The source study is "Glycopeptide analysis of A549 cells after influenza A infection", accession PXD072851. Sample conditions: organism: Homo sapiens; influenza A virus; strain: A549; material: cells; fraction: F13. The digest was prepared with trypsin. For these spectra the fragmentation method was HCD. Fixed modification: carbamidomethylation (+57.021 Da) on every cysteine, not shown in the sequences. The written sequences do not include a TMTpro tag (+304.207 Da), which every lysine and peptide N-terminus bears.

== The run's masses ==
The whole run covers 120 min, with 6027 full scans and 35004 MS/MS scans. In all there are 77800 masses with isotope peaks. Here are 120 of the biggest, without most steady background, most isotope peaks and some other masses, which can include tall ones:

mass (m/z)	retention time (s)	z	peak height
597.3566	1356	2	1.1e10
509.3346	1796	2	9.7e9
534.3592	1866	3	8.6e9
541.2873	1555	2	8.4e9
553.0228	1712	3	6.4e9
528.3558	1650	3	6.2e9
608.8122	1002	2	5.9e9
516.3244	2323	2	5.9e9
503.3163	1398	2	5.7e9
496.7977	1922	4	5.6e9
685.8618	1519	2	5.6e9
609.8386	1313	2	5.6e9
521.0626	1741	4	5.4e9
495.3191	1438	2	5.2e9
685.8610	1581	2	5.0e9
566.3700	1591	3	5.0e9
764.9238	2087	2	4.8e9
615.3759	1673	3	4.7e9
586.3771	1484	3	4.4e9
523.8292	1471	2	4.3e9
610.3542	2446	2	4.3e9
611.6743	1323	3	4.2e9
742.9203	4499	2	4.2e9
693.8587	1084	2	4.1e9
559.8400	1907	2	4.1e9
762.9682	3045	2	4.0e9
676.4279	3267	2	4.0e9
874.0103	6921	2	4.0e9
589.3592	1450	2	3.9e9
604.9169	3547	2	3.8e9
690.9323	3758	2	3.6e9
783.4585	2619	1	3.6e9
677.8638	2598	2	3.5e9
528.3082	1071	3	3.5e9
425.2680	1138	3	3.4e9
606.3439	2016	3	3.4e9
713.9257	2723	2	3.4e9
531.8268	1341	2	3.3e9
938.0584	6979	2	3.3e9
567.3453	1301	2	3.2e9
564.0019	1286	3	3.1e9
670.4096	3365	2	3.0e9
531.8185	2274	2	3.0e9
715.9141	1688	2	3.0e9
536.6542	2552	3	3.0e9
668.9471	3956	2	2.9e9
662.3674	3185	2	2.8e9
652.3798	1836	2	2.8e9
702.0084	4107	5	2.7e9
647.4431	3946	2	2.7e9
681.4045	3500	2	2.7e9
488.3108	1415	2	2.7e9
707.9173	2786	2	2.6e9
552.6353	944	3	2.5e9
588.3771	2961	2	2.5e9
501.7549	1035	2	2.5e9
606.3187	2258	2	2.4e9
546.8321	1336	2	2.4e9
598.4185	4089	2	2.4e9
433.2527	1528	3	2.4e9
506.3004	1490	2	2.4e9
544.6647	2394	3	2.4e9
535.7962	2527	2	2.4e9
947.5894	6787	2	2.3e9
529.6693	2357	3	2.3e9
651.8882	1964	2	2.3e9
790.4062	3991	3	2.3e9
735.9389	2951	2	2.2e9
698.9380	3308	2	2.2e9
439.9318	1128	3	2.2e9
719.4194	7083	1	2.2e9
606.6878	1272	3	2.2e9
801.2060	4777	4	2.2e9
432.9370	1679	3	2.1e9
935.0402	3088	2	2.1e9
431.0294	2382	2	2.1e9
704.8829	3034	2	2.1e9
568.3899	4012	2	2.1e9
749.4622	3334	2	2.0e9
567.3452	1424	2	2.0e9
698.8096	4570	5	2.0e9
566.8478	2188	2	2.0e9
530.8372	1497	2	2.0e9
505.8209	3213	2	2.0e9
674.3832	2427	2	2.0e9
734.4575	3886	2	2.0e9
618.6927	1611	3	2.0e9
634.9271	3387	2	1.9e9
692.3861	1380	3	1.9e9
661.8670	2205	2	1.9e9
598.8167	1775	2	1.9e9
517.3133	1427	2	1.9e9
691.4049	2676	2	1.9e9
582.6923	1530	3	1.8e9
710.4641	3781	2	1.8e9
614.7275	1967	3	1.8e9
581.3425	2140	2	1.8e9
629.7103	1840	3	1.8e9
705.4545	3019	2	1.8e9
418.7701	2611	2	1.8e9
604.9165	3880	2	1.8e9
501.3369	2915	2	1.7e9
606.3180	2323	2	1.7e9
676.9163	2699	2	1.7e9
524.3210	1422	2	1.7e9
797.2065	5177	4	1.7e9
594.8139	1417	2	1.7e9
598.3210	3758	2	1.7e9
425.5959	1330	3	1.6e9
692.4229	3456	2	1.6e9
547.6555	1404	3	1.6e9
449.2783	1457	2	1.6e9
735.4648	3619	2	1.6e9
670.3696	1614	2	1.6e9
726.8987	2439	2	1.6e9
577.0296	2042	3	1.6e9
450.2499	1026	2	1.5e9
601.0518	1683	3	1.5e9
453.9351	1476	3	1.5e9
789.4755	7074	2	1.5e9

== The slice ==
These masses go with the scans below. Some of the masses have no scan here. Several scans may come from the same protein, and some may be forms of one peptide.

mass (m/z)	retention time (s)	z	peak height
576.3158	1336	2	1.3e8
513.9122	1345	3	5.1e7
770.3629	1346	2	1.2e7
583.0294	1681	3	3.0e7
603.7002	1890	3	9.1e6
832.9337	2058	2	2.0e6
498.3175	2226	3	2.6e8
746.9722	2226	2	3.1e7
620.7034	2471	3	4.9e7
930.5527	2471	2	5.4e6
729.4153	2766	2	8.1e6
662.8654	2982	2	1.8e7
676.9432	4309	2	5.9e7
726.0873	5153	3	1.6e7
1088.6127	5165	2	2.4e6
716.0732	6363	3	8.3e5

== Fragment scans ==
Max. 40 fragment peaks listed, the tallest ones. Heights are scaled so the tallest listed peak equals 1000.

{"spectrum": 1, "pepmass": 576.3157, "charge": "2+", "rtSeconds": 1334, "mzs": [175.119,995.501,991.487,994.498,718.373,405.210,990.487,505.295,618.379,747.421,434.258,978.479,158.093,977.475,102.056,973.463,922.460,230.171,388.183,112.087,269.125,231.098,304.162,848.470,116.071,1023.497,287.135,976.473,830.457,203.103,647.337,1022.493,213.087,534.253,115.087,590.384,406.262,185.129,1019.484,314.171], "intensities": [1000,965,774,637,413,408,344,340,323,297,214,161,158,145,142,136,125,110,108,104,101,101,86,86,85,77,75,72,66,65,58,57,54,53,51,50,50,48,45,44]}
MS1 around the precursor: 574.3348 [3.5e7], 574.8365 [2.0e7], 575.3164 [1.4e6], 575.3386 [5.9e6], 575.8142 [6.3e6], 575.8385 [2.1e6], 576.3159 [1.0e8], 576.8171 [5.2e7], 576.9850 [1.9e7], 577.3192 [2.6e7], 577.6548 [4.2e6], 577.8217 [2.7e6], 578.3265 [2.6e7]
Call: EALETER
Probability: 99%
Runners-up: nothing close
From: Tyrosine--tRNA ligase, mitochondrial (YARS2, Q9Y2Z4)
Matched peaks: 102.056 (imm(E)), 112.087 (imm(R-NH3)), 158.093 (y1-NH3), 175.119 (y1), 185.129 (int AL), 203.103 (int ET-CO), 213.087 (int ET-H2O), 231.098 (int ET), 287.135 (y2-NH3), 304.162 (y2), 314.171 (int ALE), 388.183 (y3-NH3), 405.210 (y3), 406.262 (a1), 434.258 (b1), 505.295 (b2), 534.253 (y4), 590.384 (a3), 618.379 (b3), 647.337 (y5), 718.373 (y6), 747.421 (b4), 830.457 (b5-H2O), 848.470 (b5)

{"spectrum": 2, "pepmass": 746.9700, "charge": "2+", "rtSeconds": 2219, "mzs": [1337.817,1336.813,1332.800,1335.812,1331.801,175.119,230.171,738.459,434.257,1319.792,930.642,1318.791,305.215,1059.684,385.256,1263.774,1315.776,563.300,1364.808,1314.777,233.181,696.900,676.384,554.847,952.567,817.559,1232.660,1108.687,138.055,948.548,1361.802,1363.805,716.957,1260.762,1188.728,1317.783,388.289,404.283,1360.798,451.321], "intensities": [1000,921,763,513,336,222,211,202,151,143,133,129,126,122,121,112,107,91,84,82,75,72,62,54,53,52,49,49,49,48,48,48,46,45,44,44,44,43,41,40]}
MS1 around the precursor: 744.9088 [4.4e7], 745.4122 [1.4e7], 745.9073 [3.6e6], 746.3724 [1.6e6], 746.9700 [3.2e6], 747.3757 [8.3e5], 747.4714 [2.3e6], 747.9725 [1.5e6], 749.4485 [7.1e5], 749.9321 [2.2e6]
Call: EEIKPIR
Probability: 98%
Runners-up: nothing close
From: Carnitine O-palmitoyltransferase 1, liver isoform (CPT1A, P50416)
Matched peaks: 175.119 (y1), 305.215 (whole tag), 385.256 (y3), 434.257 (b1), 554.847 (b4^2+), 563.300 (b2), 676.384 (b3), 738.459 (precursor-NH3^2+), 817.559 (y4), 930.642 (y5), 1059.684 (y6), 1108.687 (b4)

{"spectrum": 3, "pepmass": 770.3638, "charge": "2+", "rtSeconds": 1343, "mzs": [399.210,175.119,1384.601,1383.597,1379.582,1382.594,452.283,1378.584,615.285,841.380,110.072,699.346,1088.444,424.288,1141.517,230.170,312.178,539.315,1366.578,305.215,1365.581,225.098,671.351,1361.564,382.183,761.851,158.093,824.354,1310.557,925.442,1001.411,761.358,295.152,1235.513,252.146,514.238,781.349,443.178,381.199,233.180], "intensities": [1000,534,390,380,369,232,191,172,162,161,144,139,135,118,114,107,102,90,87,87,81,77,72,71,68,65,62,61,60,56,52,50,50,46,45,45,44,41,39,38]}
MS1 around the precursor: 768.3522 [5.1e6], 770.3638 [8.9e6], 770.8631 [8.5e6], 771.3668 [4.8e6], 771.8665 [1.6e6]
Call: FSCPETDSHR
Probability: 99%
Runners-up: nothing close
From: Carnitine O-palmitoyltransferase 1, liver isoform (CPT1A, P50416)
Matched peaks: 110.072 (imm(H)), 158.093 (y1-NH3), 175.119 (y1), 225.098 (int SH), 295.152 (y2-NH3), 305.215 (whole tag), 312.178 (y2), 381.199 (y3-H2O), 382.183 (y3-NH3), 399.210 (y3), 424.288 (a1), 443.178 (int PETD), 452.283 (b1), 514.238 (y4), 539.315 (b2), 615.285 (y5), 671.351 (a3), 699.346 (b3), 761.358 (precursor-H2O^2+), 761.851 (precursor-NH3^2+), 824.354 (y7-NH3), 841.380 (y7), 925.442 (b5), 1001.411 (y8), 1088.444 (y9), 1141.517 (b7)

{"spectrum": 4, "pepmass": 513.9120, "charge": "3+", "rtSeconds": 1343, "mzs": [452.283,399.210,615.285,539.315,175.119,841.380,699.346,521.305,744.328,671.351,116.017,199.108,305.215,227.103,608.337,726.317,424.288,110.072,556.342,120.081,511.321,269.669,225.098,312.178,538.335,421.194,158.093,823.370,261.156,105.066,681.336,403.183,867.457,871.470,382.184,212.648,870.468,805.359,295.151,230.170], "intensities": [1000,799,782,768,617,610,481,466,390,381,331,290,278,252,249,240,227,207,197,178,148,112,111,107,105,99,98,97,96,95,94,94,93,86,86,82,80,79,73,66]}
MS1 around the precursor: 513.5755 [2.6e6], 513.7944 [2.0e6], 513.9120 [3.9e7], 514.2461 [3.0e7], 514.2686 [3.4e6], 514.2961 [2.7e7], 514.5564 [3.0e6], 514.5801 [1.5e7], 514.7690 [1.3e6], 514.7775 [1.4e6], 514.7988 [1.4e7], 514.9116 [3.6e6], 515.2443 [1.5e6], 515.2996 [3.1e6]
The same neutral mass as scan 3, in a different charge state and at about the same time. Shared peaks include scan 3's b1, b2, b3, y1, y2, y3, y5 and y7.
Call: FSCPETDSHR
Probability: 99%
Runners-up: nothing close
From: Carnitine O-palmitoyltransferase 1, liver isoform (CPT1A, P50416)
Matched peaks: 110.072 (imm(H)), 120.081 (imm(F)), 158.093 (y1-NH3), 175.119 (y1), 199.108 (int PE-CO), 225.098 (int SH), 227.103 (int PE), 295.151 (y2-NH3), 305.215 (whole tag), 312.178 (y2), 382.184 (y3-NH3), 399.210 (y3), 421.194 (y7^2+), 424.288 (a1), 452.283 (b1), 511.321 (a2), 521.305 (b2-H2O), 539.315 (b2), 615.285 (y5), 671.351 (a3), 681.336 (b3-H2O), 699.346 (b3), 726.317 (y6-H2O), 744.328 (y6), 823.370 (y7-H2O), 841.380 (y7)

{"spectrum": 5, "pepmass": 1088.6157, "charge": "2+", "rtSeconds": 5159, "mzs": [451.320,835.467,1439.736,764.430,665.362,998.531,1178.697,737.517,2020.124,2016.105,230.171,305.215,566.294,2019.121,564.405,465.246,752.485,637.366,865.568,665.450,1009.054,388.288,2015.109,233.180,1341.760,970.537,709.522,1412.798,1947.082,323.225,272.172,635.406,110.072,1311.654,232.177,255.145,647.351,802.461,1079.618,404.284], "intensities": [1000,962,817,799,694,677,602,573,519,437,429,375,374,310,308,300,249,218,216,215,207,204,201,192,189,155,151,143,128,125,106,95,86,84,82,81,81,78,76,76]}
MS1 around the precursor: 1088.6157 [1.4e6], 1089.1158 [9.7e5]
Call: KPMLYSFQTSLPR
Probability: 55%
Runners-up: nothing close
From: Carnitine O-palmitoyltransferase 1, liver isoform (CPT1A, P50416), if the peptide is right
Matched peaks: 255.145 (y2-NH3), 272.172 (y2), 305.215 (whole tag), 709.522 (a1), 737.517 (b1), 802.461 (b8^2+), 1079.618 (precursor-H2O^2+), 1439.736 (y12)

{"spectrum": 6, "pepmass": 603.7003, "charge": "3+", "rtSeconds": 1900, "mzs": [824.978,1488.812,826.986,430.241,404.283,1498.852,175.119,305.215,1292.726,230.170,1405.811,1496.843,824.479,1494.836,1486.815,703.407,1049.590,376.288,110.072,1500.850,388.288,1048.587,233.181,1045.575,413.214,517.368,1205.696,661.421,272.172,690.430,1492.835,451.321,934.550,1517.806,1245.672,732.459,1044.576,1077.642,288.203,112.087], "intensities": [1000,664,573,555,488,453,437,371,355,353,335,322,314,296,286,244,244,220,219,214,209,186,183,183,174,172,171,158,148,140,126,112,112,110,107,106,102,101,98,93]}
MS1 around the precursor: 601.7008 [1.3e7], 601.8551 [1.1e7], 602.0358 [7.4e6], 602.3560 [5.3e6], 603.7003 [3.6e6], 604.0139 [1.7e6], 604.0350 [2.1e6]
Call: VLSGASQKPASR
Probability: 99%
Runners-up: nothing close
From: Pyruvate dehydrogenase E1 component subunit alpha, somatic form, mitochondrial (PDHA1, P08559)
Matched peaks: 112.087 (imm(R-NH3)), 175.119 (y1), 305.215 (whole tag), 376.288 (a1), 404.283 (b1), 413.214 (y4-NH3), 430.241 (y4), 517.368 (b2), 661.421 (b4), 690.430 (b8^2+), 703.407 (y11^2+), 732.459 (b5), 1077.642 (y7), 1205.696 (y9), 1292.726 (y10), 1405.811 (y11)

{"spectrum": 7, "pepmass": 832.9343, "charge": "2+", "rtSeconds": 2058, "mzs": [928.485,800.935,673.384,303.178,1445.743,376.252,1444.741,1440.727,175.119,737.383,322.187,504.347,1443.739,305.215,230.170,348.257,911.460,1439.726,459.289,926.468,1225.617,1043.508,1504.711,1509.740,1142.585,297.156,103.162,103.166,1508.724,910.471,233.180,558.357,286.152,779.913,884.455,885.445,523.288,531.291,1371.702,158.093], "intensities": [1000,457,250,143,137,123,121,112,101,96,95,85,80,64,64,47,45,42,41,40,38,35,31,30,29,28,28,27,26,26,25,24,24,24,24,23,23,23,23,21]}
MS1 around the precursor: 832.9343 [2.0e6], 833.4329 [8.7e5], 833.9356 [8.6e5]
Call: AM(ox)VDPAQTVEQR
Probability: 99%
Runners-up: nothing close
From: Carnitine O-palmitoyltransferase 1, liver isoform (CPT1A, P50416)
Matched peaks: 158.093 (y1-NH3), 175.119 (y1), 286.152 (y2-NH3), 297.156 (int PAQ), 303.178 (y2), 305.215 (whole tag), 348.257 (a1), 376.252 (b1), 459.289 (b2-CH4SO), 523.288 (b2), 531.291 (y4), 558.357 (b3-CH4SO), 673.384 (b4-CH4SO), 737.383 (b4), 800.935 (precursor-CH4SO^2+), 910.471 (y8-H2O), 911.460 (y8-NH3), 928.485 (y8), 1043.508 (y9), 1142.585 (y10), 1225.617 (y11-CH4SO)

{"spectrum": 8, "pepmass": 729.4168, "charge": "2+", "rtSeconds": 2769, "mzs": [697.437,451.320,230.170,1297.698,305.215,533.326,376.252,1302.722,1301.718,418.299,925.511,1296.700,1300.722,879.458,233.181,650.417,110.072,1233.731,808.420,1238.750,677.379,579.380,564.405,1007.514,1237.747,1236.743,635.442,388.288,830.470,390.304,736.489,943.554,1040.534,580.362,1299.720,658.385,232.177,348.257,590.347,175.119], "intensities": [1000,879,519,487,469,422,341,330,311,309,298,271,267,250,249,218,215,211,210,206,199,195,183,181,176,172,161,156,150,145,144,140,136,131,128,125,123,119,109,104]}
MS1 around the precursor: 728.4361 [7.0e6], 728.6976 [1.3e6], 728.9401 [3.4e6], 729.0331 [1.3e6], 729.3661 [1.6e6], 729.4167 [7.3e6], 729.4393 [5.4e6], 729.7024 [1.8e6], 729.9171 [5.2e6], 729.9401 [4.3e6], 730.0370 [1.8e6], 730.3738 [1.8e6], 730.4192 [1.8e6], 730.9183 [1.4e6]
Call: LDGSMAQK
Probability: 99%
Runners-up: nothing close
From: Helicase-like transcription factor (HLTF, Q14527)
Matched peaks: 305.215 (whole tag), 390.304 (a1), 418.299 (b1), 451.320 (y1), 533.326 (b2), 579.380 (y2), 590.347 (b3), 650.417 (y3), 677.379 (b4), 808.420 (b5), 879.458 (b6), 925.511 (y6), 1007.514 (b7), 1040.534 (y7)

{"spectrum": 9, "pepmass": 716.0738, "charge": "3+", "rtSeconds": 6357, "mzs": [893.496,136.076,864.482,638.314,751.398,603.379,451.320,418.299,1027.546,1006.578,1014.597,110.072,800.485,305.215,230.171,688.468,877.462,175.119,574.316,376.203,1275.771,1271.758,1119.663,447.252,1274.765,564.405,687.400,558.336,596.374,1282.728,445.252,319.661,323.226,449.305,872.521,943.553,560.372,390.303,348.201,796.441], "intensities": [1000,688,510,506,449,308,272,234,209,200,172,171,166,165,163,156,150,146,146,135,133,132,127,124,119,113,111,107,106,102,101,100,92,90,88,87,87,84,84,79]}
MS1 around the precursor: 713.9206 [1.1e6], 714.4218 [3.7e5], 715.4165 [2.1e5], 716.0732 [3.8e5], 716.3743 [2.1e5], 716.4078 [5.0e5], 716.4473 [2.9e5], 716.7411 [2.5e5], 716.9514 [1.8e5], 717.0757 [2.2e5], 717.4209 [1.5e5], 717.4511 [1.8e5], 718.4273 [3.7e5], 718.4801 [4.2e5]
Call: AM(ox)DLLYILPTHIQAAR
Probability: 99%
Runners-up: nothing close
From: Carnitine O-palmitoyltransferase 1, liver isoform (CPT1A, P50416)
Matched peaks: 110.072 (imm(H)), 136.076 (imm(Y)), 175.119 (y1), 305.215 (whole tag), 348.201 (y6^2+), 445.252 (y4), 447.252 (y8^2+), 558.336 (y5), 574.316 (b3-CH4SO), 638.314 (b3), 687.400 (b4-CH4SO), 751.398 (b4), 796.441 (y7), 800.485 (b5-CH4SO), 864.482 (b5), 877.462 (y15-NH3^2+), 893.496 (y8), 1006.578 (y9), 1027.546 (b6), 1119.663 (y10), 1282.728 (y11)

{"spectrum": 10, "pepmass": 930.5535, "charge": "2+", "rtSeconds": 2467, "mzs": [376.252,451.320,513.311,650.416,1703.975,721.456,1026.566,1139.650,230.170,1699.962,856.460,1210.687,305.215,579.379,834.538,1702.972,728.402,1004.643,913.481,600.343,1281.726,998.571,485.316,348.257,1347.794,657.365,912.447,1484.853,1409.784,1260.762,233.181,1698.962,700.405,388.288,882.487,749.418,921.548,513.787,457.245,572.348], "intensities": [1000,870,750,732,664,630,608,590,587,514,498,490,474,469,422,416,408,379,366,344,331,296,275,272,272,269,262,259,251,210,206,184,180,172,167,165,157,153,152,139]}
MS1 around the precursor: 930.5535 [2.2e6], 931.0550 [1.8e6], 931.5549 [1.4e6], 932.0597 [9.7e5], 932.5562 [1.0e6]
Call: AHSGAQGLLAAQK
Probability: 99%
Runners-up: nothing close
From: Tyrosine--tRNA ligase, mitochondrial (YARS2, Q9Y2Z4)
Matched peaks: 305.215 (whole tag), 348.257 (a1), 376.252 (b1), 451.320 (y1), 457.245 (b7^2+), 485.316 (a2), 513.311 (b2), 513.787 (b8^2+), 572.348 (a3), 579.379 (y2), 600.343 (b3), 650.416 (y3), 657.365 (b4), 700.405 (a5), 721.456 (y4), 728.402 (b5), 834.538 (y5), 856.460 (b6), 913.481 (b7), 921.548 (precursor-H2O^2+), 998.571 (a8), 1004.643 (y7), 1026.566 (b8), 1139.650 (b9), 1210.687 (b10), 1260.762 (y10), 1281.726 (b11), 1347.794 (y11), 1409.784 (b12), 1484.853 (y12)

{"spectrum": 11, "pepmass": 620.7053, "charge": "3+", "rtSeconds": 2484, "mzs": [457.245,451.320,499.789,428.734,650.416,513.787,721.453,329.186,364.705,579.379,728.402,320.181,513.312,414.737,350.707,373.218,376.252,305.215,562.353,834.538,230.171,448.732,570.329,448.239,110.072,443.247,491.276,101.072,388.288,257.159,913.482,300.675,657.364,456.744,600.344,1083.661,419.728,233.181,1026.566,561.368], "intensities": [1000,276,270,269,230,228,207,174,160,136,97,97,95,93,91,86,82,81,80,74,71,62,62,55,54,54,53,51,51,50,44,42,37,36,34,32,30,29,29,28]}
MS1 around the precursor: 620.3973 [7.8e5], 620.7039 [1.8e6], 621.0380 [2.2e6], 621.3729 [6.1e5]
The same neutral mass as scan 10, at another charge and at about the same time. Shared peaks include that scan's b7^2+, b8, b8^2+, y1, y2, y3, y4 and y5.
Call: AHSGAQGLLAAQK
Probability: 99%
Runners-up: nothing close
From: Tyrosine--tRNA ligase, mitochondrial (YARS2, Q9Y2Z4)
Matched peaks: 101.072 (imm(Q)), 110.072 (imm(H)), 257.159 (b2^2+), 300.675 (b3^2+), 305.215 (whole tag), 320.181 (b4-H2O^2+), 329.186 (b4^2+), 364.705 (b5^2+), 376.252 (b1), 419.728 (b6-H2O^2+), 428.734 (b6^2+), 448.239 (b7-H2O^2+), 448.732 (b7-NH3^2+), 451.320 (y1), 457.245 (b7^2+), 513.312 (b2), 513.787 (b8^2+), 561.368 (y2-H2O), 562.353 (y2-NH3), 570.329 (b9^2+), 579.379 (y2), 600.344 (b3), 650.416 (y3), 657.364 (b4), 721.453 (y4), 728.402 (b5), 834.538 (y5), 913.482 (b7), 1026.566 (b8)

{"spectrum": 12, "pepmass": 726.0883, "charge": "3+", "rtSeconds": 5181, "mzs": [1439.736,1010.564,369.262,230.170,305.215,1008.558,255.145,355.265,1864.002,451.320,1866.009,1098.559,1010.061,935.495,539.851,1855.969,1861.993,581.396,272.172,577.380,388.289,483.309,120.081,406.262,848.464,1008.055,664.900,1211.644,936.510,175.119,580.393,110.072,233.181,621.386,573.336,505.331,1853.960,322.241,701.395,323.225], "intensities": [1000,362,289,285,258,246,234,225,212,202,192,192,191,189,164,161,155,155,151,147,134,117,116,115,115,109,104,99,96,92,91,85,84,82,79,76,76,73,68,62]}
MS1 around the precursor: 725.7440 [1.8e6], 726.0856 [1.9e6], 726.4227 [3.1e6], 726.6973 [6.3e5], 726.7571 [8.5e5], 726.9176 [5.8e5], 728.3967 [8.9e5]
Call: KPMLYSFQTSLPR
Probability: 99%
Runners-up: nothing close
From: Carnitine O-palmitoyltransferase 1, liver isoform (CPT1A, P50416)
Matched peaks: 120.081 (imm(F)), 175.119 (y1), 255.145 (y2-NH3), 272.172 (y2), 305.215 (whole tag), 369.262 (b1^2+), 483.309 (b3^2+), 539.851 (b4^2+), 573.336 (y5), 621.386 (b5^2+), 664.900 (b6^2+), 701.395 (y6), 848.464 (y7), 935.495 (y8), 1098.559 (y9), 1211.644 (y10), 1439.736 (y12)

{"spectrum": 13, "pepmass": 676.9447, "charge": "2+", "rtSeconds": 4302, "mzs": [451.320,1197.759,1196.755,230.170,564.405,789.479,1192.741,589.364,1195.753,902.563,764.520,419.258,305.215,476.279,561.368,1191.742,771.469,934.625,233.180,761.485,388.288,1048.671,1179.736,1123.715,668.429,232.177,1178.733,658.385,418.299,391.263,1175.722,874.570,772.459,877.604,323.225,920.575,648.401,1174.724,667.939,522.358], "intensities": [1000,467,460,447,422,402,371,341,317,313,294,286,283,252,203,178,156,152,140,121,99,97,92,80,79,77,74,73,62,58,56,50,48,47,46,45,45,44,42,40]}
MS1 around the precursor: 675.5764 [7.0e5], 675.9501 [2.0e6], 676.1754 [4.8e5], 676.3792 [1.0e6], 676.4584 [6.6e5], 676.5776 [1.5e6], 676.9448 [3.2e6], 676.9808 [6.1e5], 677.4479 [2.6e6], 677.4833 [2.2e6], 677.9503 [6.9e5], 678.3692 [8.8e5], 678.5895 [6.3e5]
Call: NGLSLLK
Probability: 98%
Runners-up: nothing close
From: Tyrosine--tRNA ligase, mitochondrial (YARS2, Q9Y2Z4)
Matched peaks: 305.215 (whole tag), 391.263 (a1), 419.258 (b1), 451.320 (y1), 476.279 (b2), 561.368 (a3), 564.405 (y2), 589.364 (b3), 658.385 (b4-H2O), 667.939 (precursor-H2O^2+), 668.429 (precursor-NH3^2+), 761.485 (a5), 764.520 (y4), 771.469 (b5-H2O), 772.459 (b5-NH3), 789.479 (b5), 874.570 (a6), 877.604 (y5), 902.563 (b6), 934.625 (y6)

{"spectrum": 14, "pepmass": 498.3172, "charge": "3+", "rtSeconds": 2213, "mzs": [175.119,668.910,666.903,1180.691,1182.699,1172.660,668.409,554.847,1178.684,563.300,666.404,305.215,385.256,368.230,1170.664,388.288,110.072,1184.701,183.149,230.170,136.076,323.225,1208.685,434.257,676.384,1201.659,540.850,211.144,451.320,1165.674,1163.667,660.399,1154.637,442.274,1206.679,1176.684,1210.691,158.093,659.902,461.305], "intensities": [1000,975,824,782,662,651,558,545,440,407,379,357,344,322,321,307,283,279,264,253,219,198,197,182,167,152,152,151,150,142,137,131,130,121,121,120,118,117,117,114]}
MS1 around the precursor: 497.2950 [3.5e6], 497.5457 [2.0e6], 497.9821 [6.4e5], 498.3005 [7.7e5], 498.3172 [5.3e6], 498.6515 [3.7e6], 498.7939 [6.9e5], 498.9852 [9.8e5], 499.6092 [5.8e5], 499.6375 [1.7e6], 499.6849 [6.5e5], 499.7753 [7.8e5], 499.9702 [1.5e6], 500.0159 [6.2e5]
Same neutral mass as scan 2, at another charge and at about the same time. Shared peaks include that scan's b1, b2, b3, b4^2+, y1 and y3.
Call: EEIKPIR
Probability: 99%
Runners-up: nothing close
From: Carnitine O-palmitoyltransferase 1, liver isoform (CPT1A, P50416)
Matched peaks: 158.093 (y1-NH3), 175.119 (y1), 305.215 (whole tag), 368.230 (y3-NH3), 385.256 (y3), 434.257 (b1), 554.847 (b4^2+), 563.300 (b2), 676.384 (b3)

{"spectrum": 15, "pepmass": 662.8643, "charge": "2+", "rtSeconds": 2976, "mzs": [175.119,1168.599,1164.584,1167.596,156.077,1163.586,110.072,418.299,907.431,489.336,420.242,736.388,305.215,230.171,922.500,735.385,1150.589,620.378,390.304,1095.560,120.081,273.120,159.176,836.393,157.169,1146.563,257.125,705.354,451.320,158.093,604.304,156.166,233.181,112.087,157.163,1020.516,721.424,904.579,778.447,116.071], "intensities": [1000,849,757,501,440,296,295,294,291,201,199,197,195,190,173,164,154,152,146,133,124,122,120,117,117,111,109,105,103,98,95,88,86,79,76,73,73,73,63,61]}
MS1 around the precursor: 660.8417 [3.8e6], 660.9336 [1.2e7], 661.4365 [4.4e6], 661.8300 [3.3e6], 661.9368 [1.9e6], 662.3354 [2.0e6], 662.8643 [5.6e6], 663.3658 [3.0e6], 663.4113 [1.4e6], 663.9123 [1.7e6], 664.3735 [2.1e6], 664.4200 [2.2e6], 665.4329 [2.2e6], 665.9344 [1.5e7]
Call: LAMTGSGIDR
Probability: 99%
Runners-up: nothing close
From: Carnitine O-palmitoyltransferase 1, liver isoform (CPT1A, P50416)
Matched peaks: 112.087 (imm(R-NH3)), 158.093 (y1-NH3), 175.119 (y1), 273.120 (y2-NH3), 305.215 (whole tag), 390.304 (a1), 418.299 (b1), 489.336 (b2), 604.304 (y6), 620.378 (b3), 705.354 (y7), 721.424 (b4), 778.447 (b5), 836.393 (y8), 907.431 (y9), 922.500 (b7)

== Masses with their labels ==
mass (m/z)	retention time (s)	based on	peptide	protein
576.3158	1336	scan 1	EALETER	YARS2
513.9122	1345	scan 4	FSCPETDSHR	CPT1A
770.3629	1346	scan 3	FSCPETDSHR	CPT1A
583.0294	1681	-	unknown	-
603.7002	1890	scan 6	VLSGASQKPASR	PDHA1
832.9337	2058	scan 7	AM(ox)VDPAQTVEQR	CPT1A
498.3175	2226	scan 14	EEIKPIR	CPT1A
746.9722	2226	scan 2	EEIKPIR	CPT1A
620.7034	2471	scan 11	AHSGAQGLLAAQK	YARS2
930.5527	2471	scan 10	AHSGAQGLLAAQK	YARS2
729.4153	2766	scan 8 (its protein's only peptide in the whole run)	LDGSMAQK	HLTF (rests on one peptide)
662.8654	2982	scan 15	LAMTGSGIDR	CPT1A
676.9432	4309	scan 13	NGLSLLK	YARS2
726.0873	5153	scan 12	KPMLYSFQTSLPR	CPT1A
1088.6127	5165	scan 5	KPMLYSFQTSLPR (uncertain)	CPT1A, if the peptide is right
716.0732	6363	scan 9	AM(ox)DLLYILPTHIQAAR	CPT1A

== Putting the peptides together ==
- Scans 1, 10, 11 and 13: 3 peptides of Tyrosine--tRNA ligase, mitochondrial (YARS2, Q9Y2Z4). These scans cover residues 31-43, 130-136 and 457-463 of its 477 residues.
- Scans 2, 3, 4, 7, 9, 12, 14 and 15: 6 peptides of Carnitine O-palmitoyltransferase 1, liver isoform (CPT1A, P50416). These scans cover residues 161-173, 256-271, 289-295, 618-629, 646-655 and 740-749 of its 773 residues. Scan 5 may belong here too.